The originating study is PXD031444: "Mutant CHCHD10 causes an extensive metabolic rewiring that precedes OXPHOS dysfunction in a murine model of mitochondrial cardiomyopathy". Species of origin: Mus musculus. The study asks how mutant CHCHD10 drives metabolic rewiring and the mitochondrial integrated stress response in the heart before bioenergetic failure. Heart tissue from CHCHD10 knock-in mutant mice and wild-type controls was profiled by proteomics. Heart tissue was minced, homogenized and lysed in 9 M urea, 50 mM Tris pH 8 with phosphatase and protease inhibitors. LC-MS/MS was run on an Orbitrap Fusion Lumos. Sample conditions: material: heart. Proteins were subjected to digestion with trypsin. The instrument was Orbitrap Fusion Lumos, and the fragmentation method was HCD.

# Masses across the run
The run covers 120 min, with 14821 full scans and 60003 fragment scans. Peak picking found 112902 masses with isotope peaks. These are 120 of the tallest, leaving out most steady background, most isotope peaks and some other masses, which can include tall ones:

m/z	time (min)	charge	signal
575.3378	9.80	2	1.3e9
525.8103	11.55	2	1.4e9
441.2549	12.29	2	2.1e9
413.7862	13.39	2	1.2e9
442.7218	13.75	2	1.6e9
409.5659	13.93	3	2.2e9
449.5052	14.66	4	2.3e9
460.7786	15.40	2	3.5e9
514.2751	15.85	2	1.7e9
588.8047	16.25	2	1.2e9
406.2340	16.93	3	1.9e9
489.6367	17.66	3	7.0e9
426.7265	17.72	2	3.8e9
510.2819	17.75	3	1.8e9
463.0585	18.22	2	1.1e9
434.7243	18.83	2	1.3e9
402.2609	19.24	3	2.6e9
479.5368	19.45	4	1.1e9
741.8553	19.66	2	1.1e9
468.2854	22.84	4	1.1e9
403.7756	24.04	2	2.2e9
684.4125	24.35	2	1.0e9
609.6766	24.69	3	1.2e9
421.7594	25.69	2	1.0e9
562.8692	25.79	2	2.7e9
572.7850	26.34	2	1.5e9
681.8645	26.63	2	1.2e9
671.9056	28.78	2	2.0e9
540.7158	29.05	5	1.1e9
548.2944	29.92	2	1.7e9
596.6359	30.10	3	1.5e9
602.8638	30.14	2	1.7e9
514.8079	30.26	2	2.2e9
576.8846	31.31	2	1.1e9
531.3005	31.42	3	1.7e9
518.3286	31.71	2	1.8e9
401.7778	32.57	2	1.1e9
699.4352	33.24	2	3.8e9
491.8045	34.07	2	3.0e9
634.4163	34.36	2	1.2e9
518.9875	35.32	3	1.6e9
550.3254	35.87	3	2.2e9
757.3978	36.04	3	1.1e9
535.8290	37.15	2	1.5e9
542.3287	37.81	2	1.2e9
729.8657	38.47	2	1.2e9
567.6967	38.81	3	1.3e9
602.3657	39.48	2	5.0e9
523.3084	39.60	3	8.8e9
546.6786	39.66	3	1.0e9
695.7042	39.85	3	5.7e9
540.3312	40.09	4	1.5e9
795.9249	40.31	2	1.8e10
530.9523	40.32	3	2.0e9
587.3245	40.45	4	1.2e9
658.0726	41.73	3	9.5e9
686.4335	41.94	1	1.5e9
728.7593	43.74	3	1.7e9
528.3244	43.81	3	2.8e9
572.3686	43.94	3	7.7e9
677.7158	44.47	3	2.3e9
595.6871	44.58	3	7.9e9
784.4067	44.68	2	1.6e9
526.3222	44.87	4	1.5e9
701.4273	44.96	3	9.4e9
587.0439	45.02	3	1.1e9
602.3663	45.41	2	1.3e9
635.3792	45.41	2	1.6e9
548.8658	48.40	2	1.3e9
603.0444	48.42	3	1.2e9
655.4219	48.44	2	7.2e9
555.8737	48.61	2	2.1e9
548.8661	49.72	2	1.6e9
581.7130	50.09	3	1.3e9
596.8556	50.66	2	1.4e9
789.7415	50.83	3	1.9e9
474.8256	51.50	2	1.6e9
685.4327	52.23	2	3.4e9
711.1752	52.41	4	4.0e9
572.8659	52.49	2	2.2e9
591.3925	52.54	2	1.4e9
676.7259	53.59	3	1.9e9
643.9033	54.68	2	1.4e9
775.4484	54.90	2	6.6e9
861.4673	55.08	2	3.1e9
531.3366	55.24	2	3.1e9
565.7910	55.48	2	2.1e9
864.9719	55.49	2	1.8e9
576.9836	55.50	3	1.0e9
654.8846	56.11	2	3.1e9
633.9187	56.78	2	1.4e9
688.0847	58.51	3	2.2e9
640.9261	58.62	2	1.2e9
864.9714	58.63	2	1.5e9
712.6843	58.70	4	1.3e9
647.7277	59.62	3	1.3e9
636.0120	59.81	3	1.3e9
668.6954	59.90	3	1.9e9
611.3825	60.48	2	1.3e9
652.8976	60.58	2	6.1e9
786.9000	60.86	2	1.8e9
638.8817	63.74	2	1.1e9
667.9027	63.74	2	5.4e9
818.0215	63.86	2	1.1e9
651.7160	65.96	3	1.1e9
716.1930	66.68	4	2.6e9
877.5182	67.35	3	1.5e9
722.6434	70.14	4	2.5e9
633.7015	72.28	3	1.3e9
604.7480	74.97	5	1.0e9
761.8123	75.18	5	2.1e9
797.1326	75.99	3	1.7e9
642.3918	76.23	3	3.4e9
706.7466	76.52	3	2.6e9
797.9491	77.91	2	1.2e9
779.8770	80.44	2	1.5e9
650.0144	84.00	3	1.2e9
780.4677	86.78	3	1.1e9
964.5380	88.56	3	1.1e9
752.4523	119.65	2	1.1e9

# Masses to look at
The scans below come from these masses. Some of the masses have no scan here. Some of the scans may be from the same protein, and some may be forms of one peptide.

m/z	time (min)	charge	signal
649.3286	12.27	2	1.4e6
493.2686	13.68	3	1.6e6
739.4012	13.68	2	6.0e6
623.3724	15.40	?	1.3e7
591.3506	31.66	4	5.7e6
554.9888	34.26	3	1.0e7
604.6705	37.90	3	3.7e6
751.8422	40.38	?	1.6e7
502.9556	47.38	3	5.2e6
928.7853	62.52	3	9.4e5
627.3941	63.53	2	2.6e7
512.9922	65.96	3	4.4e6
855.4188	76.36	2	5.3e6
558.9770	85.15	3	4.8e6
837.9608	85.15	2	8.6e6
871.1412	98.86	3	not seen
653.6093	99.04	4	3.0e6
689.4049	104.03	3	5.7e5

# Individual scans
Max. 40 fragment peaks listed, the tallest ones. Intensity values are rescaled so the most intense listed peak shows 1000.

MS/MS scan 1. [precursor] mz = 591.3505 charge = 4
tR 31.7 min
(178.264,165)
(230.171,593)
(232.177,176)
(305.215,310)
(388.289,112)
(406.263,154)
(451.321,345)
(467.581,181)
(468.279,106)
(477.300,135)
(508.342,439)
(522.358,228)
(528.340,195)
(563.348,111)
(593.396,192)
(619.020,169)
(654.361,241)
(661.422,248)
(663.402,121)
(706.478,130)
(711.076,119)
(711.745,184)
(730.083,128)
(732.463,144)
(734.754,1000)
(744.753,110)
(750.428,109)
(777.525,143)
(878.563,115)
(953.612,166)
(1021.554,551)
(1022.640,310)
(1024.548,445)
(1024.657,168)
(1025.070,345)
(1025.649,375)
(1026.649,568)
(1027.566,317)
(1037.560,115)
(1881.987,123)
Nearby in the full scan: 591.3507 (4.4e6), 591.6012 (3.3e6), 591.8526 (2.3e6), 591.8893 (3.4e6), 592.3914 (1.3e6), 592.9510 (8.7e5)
Top candidate: (+304.21)-YK(+304.21)YEDK(+304.21)DGK(+304.21), almost certain, 99%
Protein: Aflatoxin B1 aldehyde reductase member 2 (Akr7a2, Q8CG76)
Identified fragments:
  305.215 whole tag
  451.321 y1
  468.279 b1
  508.342 y2
  528.340 y4++
  619.020 b7+++
  654.361 b5++

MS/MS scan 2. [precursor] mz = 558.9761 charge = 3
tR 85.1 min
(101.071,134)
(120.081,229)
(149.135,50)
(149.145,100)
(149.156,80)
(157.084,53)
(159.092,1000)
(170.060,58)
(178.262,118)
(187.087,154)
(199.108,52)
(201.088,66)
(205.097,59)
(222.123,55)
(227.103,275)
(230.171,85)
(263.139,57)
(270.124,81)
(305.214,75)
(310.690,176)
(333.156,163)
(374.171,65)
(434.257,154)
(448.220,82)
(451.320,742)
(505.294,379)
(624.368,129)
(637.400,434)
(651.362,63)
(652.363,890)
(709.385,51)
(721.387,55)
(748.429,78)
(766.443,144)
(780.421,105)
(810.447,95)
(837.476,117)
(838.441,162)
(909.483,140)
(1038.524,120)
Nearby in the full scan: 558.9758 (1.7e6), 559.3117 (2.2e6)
Top candidate: (+304.21)-EAFWAEWK(+304.21), almost certain, 99%
Protein: Telethonin (Tcap, O70548)
Identified fragments:
  120.081 immonium F
  159.092 immonium W
  201.088 int. AE
  305.214 whole tag
  310.690 y2-NH3++
  434.257 b1
  451.320 y1
  505.294 b2
  624.368 a3
  637.400 y2
  652.363 b3
  748.429 y3-H2O
  766.443 y3
  810.447 a4
  837.476 y4
  838.441 b4
  909.483 b5
  1038.524 b6

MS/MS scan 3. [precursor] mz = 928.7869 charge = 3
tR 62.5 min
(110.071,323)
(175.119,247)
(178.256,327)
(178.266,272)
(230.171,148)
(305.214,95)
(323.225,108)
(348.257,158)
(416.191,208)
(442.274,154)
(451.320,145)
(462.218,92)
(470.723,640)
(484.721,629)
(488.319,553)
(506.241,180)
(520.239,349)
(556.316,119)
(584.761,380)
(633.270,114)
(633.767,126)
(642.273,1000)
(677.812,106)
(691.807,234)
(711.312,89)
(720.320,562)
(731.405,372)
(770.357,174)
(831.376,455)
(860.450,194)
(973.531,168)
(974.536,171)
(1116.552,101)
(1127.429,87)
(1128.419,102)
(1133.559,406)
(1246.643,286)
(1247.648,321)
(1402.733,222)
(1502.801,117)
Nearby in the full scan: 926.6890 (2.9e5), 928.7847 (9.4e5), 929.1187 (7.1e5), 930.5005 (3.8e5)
Top candidate: (+304.21)-HNC(+57.02)DHAEDVGVIC(+57.02)LEGADLSLR, almost certain, 99%
Protein: Scavenger receptor cysteine-rich type 1 protein M130 (Cd163, Q2VLH6)
Identified fragments:
  110.071 immonium H
  175.119 y1
  305.214 whole tag
  416.191 b4++
  442.274 b1
  484.721 b5++
  488.319 y4
  520.239 b6++
  556.316 b2
  584.761 b7++
  633.270 b8-H2O++
  633.767 b8-H2O++ iso1
  642.273 b8++
  691.807 b9++
  711.312 b10-H2O++
  720.320 b10++
  731.405 y7
  831.376 b4
  860.450 y8
  973.531 y9
  974.536 y9 iso1
  1133.559 y10
  1246.643 y11
  1247.648 y11 iso1
  1402.733 y13

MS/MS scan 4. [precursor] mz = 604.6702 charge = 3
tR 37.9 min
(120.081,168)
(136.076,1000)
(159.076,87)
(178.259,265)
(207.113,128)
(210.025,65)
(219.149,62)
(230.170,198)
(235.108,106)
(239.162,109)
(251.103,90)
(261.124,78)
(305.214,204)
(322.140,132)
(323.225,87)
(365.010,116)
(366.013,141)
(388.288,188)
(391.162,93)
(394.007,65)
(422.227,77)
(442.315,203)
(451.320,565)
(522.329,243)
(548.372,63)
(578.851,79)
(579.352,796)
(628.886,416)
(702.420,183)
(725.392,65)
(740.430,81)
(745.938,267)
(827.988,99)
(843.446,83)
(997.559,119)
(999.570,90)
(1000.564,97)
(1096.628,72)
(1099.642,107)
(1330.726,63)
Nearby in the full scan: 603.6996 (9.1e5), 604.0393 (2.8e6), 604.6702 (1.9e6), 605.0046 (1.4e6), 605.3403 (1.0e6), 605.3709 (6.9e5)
Top candidate: TGYSFVNC(+57.02)K(+304.21)K(+304.21), almost certain, 99%
Protein: Elongation factor Ts, mitochondrial (Tsfm, Q9CZR8)
Identified fragments:
  120.081 immonium F
  136.076 immonium Y
  159.076 b2
  207.113 int. SF-CO
  235.108 int. SF
  251.103 int. YS
  305.214 whole tag
  322.140 b3
  391.162 b4-H2O
  442.315 y2++
  451.320 y1
  522.329 y3++
  579.352 y4++
  628.886 y5++
  702.420 y6++
  745.938 y7++

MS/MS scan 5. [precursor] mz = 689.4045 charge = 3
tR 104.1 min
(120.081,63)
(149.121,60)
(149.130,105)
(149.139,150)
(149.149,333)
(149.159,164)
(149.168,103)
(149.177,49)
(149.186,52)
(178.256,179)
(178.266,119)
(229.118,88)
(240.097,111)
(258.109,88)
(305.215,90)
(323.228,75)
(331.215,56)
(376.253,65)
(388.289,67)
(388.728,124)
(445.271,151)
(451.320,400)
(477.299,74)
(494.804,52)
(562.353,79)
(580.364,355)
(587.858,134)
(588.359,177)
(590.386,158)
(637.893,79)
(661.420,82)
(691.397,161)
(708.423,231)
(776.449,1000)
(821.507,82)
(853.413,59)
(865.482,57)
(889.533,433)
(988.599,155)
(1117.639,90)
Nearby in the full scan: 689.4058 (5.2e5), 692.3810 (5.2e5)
Top candidate: (+304.21)-ATLADIVEQLQEK(+304.21), almost certain, 99%
Protein: Spectrin beta chain (Sptbn4, Q8VIE5)
Identified fragments:
  229.118 int. DI
  240.097 int. EQ-H2O
  258.109 int. EQ
  305.215 whole tag
  376.253 b1
  451.320 y1
  477.299 b2
  562.353 y2-H2O
  580.364 y2
  590.386 b3
  661.420 b4
  691.397 y3-NH3
  708.423 y3
  776.449 b5
  821.507 y4
  889.533 b6
  988.599 b7
  1117.639 b8

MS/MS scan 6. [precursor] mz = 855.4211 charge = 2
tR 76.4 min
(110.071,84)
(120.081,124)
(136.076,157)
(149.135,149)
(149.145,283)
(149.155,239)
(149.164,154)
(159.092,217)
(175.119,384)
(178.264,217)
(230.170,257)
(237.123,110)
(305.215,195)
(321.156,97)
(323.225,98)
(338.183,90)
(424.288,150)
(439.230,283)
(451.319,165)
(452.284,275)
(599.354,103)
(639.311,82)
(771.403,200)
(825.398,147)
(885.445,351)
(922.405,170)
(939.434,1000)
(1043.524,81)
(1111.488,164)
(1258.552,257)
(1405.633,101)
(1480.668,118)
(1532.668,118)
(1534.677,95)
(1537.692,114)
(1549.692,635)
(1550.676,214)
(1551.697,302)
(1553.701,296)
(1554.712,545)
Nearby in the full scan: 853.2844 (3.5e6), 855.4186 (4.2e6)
Top candidate: (+304.21)-FFGN(+0.98)NWAETYR, almost certain, 99%
Protein: Aflatoxin B1 aldehyde reductase member 2 (Akr7a2, Q8CG76)
Identified fragments:
  120.081 immonium F
  136.076 immonium Y
  159.092 immonium W
  175.119 y1
  305.215 whole tag
  321.156 y2-NH3
  338.183 y2
  424.288 a1
  439.230 y3
  452.284 b1
  599.354 b2
  639.311 y5
  771.403 b4
  825.398 y6
  885.445 b5
  922.405 y7-NH3
  939.434 y7
  1111.488 y9
  1258.552 y10

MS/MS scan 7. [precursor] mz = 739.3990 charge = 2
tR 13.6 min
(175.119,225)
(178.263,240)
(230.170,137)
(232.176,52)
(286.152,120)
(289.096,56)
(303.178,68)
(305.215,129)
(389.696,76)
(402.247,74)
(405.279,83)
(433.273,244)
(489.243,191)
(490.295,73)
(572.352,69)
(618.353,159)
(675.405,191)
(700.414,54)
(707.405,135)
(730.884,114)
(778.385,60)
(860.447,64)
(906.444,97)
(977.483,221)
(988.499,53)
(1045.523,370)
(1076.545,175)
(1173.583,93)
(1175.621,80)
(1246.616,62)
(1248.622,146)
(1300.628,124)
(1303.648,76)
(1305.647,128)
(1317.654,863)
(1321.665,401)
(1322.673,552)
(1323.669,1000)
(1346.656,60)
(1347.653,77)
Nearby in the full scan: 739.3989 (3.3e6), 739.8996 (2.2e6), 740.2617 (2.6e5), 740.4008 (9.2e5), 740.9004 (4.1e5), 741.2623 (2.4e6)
Top candidate: (+304.21)-QGQC(+57.02)QAVVQR, almost certain, 99%
Protein: Telethonin (Tcap, O70548)
Identified fragments:
  175.119 y1
  286.152 y2-NH3
  303.178 y2
  305.215 whole tag
  402.247 y3
  405.279 a1
  433.273 b1
  490.295 b2
  572.352 y5
  618.353 b3
  700.414 y6
  730.884 precursor-NH3++
  778.385 b4
  860.447 y7
  906.444 b5
  977.483 b6
  988.499 y8
  1045.523 y9
  1076.545 b7
  1175.621 b8

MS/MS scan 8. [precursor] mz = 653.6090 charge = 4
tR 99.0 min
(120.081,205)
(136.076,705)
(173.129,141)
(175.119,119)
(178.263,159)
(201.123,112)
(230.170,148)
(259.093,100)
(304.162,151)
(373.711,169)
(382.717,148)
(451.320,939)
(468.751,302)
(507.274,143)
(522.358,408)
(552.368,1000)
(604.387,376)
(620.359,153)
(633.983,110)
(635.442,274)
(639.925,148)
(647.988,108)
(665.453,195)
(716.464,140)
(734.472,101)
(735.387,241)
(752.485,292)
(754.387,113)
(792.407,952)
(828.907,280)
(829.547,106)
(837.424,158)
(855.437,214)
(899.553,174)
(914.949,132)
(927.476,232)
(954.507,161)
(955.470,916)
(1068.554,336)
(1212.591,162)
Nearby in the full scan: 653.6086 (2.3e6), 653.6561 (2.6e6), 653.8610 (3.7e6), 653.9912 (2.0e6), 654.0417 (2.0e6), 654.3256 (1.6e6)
Top candidate: (+304.21)-DSLDGYISTQGASLFSLTK(+304.21), almost certain, 99%
Protein: Plasminogen (Plg, P20918)
Identified fragments:
  120.081 immonium F
  136.076 immonium Y
  173.129 int. SL-CO
  201.123 int. SL
  451.320 y1
  507.274 b2
  552.368 y2
  620.359 b3
  665.453 y3
  734.472 y4-H2O
  735.387 b4
  752.485 y4
  792.407 b5
  899.553 y5
  927.476 a6
  955.470 b6
  1068.554 b7

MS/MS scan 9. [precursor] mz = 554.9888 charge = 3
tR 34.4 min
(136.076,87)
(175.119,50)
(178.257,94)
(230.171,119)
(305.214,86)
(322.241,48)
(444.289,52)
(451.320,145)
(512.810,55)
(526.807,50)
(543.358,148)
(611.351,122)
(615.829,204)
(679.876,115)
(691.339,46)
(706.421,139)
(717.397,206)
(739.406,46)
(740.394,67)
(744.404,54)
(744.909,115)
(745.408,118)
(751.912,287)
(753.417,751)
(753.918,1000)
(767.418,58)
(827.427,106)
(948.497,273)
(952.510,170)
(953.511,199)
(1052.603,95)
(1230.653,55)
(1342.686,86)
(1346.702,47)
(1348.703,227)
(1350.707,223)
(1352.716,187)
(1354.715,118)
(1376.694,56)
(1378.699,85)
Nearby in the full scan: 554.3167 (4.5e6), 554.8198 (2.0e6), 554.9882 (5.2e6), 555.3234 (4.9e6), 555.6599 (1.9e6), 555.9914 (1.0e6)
Top candidate: (+304.21)-RVYLSEC(+57.02)K(+304.21), almost certain, 99%
Protein: Plasminogen (Plg, P20918)
Identified fragments:
  136.076 immonium Y
  305.214 whole tag
  451.320 y1
  526.807 b6++
  543.358 b2-NH3
  611.351 y2
  706.421 b3-NH3
  740.394 y3
  827.427 y4
  1052.603 b6

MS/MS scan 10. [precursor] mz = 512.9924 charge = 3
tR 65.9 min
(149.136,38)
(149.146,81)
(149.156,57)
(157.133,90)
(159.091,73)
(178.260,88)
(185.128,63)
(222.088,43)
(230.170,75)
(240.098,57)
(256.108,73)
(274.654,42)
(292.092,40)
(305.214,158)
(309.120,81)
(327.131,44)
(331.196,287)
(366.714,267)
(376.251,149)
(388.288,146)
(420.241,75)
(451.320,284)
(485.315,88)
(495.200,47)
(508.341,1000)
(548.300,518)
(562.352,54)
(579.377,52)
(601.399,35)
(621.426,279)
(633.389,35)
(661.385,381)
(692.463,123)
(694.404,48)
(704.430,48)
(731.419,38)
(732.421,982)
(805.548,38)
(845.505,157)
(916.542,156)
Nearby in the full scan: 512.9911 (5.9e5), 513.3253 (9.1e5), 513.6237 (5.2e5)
Top candidate: (+304.21)-DQLALAIGK(+304.21), almost certain, 99%
Protein: Elongation factor Ts, mitochondrial (Tsfm, Q9CZR8)
Identified fragments:
  157.133 int. LA-CO
  185.128 int. LA
  305.214 whole tag
  420.241 b1
  451.320 y1
  508.341 y2
  548.300 b2
  621.426 y3
  633.389 a3
  661.385 b3
  692.463 y4
  704.430 a4
  732.421 b4
  805.548 y5
  845.505 b5
  916.542 b6

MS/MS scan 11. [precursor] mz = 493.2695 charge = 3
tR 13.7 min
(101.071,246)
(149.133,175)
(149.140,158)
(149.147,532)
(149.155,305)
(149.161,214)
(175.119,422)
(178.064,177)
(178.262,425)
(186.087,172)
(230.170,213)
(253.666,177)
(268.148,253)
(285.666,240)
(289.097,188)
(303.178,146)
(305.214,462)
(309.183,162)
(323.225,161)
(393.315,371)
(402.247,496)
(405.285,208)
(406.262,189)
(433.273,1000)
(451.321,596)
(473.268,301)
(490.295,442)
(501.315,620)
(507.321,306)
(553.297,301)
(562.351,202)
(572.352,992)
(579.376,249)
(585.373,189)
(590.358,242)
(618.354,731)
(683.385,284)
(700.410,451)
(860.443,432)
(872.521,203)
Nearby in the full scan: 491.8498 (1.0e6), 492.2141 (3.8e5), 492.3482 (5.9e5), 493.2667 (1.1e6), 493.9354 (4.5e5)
Same neutral mass as scan 7, at another charge and at about the same time. The peaks in common include scan 7's b2, b3, y1, y2, y3, y5, y6 and y7.
Top candidate: (+304.21)-QGQC(+57.02)QAVVQR, almost certain, 99%
Protein: Telethonin (Tcap, O70548)
Identified fragments:
  101.071 immonium Q
  175.119 y1
  186.087 int. GQ
  289.097 int. QC(+57.02)
  303.178 y2
  305.214 whole tag
  402.247 y3
  433.273 b1
  473.268 b2-NH3
  490.295 b2
  501.315 y4
  572.352 y5
  590.358 a3
  618.354 b3
  683.385 y6-NH3
  700.410 y6
  860.443 y7

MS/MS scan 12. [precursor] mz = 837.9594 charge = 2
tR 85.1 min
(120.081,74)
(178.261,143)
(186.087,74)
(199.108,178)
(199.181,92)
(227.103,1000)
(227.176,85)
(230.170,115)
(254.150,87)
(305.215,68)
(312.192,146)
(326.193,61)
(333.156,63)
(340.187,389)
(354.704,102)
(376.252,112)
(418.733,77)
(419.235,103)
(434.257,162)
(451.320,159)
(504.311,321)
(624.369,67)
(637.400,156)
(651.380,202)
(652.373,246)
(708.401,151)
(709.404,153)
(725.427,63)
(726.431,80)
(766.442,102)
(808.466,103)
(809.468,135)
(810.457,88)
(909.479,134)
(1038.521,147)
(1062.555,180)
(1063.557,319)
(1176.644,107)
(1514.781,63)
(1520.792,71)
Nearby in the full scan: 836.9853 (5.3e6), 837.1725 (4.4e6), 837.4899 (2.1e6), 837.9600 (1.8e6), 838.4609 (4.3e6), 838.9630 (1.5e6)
The same neutral mass as scan 2, in a different charge state and at about the same time. Recurring here: scan 2's b1, b5, b6, y1, y2 and y3.
Top candidate: (+304.21)-EAFWAEWK(+304.21), almost certain, 99%
Protein: Telethonin (Tcap, O70548)
Identified fragments:
  120.081 immonium F
  305.215 whole tag
  434.257 b1
  451.320 y1
  624.369 a3
  637.400 y2
  766.442 y3
  909.479 b5
  1038.521 b6

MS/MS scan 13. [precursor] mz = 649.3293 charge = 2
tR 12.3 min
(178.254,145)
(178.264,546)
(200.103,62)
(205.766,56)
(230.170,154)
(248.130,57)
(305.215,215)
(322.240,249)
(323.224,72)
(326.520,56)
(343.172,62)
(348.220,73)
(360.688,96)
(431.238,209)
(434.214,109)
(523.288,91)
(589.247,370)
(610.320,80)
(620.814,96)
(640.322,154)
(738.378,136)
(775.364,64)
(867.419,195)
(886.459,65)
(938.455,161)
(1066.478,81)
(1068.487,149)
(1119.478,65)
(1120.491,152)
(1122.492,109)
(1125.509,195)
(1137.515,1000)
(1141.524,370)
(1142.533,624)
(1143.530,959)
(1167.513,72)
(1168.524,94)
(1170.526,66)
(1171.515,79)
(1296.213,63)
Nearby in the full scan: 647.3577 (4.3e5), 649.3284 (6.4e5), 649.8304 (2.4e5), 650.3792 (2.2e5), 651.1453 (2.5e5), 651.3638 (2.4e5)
Top candidate: (+304.21)-SMSQEAQRG, almost certain, 99%
Protein: Telethonin (Tcap, O70548)
Identified fragments:
  305.215 whole tag
  343.172 y3-NH3
  431.238 y4
  523.288 b2
  610.320 b3
  640.322 precursor-H2O++
  738.378 b4
  775.364 y7
  867.419 b5
  938.455 b6

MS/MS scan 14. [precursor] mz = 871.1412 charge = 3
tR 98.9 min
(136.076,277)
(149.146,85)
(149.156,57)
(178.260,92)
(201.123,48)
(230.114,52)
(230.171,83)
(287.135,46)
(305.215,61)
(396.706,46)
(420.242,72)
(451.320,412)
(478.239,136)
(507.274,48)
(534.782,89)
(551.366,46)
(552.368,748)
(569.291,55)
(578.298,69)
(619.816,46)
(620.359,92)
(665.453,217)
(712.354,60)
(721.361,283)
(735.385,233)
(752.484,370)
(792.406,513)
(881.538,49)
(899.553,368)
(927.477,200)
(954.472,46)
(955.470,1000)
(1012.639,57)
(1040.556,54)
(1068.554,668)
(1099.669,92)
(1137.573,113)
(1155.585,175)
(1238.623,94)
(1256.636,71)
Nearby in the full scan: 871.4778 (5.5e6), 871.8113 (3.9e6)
The same neutral mass as scan 8, at another charge and at about the same time. Recurring here: that scan's b5, b6, b7, y1, y2, y3, y4 and y5.
Top candidate: (+304.21)-DSLDGYISTQGASLFSLTK(+304.21), almost certain, 99%
Protein: Plasminogen (Plg, P20918)
Identified fragments:
  136.076 immonium Y
  201.123 int. SL
  230.114 int. TQ
  287.135 int. TQG
  305.215 whole tag
  420.242 b1
  451.320 y1
  507.274 b2
  552.368 y2
  620.359 b3
  665.453 y3
  735.385 b4
  752.484 y4
  792.406 b5
  881.538 y5-H2O
  899.553 y5
  927.477 a6
  955.470 b6
  1012.639 y6
  1040.556 a7
  1068.554 b7
  1099.669 y7
  1137.573 b8-H2O
  1155.585 b8
  1238.623 b9-H2O
  1256.636 b9

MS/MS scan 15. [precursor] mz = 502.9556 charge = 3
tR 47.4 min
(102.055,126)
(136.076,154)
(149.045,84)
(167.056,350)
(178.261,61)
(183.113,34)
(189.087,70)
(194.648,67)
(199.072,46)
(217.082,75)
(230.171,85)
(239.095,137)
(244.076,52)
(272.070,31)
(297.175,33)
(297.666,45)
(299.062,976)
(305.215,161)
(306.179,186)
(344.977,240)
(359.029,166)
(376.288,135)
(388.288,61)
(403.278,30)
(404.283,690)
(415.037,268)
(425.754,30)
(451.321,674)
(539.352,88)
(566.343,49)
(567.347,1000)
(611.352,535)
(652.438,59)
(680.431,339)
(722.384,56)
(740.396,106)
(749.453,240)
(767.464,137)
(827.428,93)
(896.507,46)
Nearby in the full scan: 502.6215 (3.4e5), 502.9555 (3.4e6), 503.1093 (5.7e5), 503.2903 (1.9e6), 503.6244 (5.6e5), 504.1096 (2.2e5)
Compared with scan 9, the neutral mass is about 156.10 Da lighter. Shared peaks include scan 9's y1, y2, y3 and y4. Moved by the same mass: scan 9's b6 to 896.507 (b5 here).
Top candidate: (+304.21)-VYLSEC(+57.02)K(+304.21), almost certain, 99%
Protein: Plasminogen (Plg, P20918)
Identified fragments:
  102.055 immonium E
  136.076 immonium Y
  189.087 int. SE-CO
  199.072 int. SE-H2O
  217.082 int. SE
  297.666 y2-NH3++
  305.215 whole tag
  306.179 y2++
  376.288 a1
  404.283 b1
  451.321 y1
  539.352 a2
  567.347 b2
  611.352 y2
  652.438 a3
  680.431 b3
  722.384 y3-H2O
  740.396 y3
  749.453 b4-H2O
  767.464 b4
  827.428 y4
  896.507 b5

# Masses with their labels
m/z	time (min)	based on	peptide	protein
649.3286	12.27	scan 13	(+304.21)-SMSQEAQRG	Tcap
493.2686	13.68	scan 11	(+304.21)-QGQC(+57.02)QAVVQR	Tcap
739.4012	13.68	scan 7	(+304.21)-QGQC(+57.02)QAVVQR	Tcap
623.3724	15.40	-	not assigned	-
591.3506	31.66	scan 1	(+304.21)-YK(+304.21)YEDK(+304.21)DGK(+304.21)	Akr7a2
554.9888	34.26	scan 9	(+304.21)-RVYLSEC(+57.02)K(+304.21)	Plg
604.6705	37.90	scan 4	TGYSFVNC(+57.02)K(+304.21)K(+304.21)	Tsfm
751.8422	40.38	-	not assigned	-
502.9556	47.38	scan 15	(+304.21)-VYLSEC(+57.02)K(+304.21)	Plg
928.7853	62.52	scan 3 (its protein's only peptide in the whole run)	(+304.21)-HNC(+57.02)DHAEDVGVIC(+57.02)LEGADLSLR	Cd163 (rests on one peptide)
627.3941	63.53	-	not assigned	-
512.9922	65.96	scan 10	(+304.21)-DQLALAIGK(+304.21)	Tsfm
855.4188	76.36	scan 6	(+304.21)-FFGN(+0.98)NWAETYR	Akr7a2
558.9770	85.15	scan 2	(+304.21)-EAFWAEWK(+304.21)	Tcap
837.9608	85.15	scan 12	(+304.21)-EAFWAEWK(+304.21)	Tcap
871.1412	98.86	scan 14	(+304.21)-DSLDGYISTQGASLFSLTK(+304.21)	Plg
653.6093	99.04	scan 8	(+304.21)-DSLDGYISTQGASLFSLTK(+304.21)	Plg
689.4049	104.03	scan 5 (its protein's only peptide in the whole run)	(+304.21)-ATLADIVEQLQEK(+304.21)	Sptbn4 (rests on one peptide)

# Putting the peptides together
- Scans 1 and 6: 2 peptides of Aflatoxin B1 aldehyde reductase member 2 (Akr7a2, Q8CG76). These scans cover residues 245-253 and 259-269 of its 367 residues.
- Scans 2, 7, 11, 12 and 13: 3 peptides of Telethonin (Tcap, O70548). These scans cover residues 19-26, 54-63 and 159-167 of its 167 residues.
- Scans 4 and 10: 2 peptides of Elongation factor Ts, mitochondrial (Tsfm, Q9CZR8). These scans cover residues 56-65 and 183-191 of its 324 residues.
- Scans 8, 9, 14 and 15: 3 peptides of Plasminogen (Plg, P20918). These scans cover residues 20-38 and 97-104 of its 812 residues.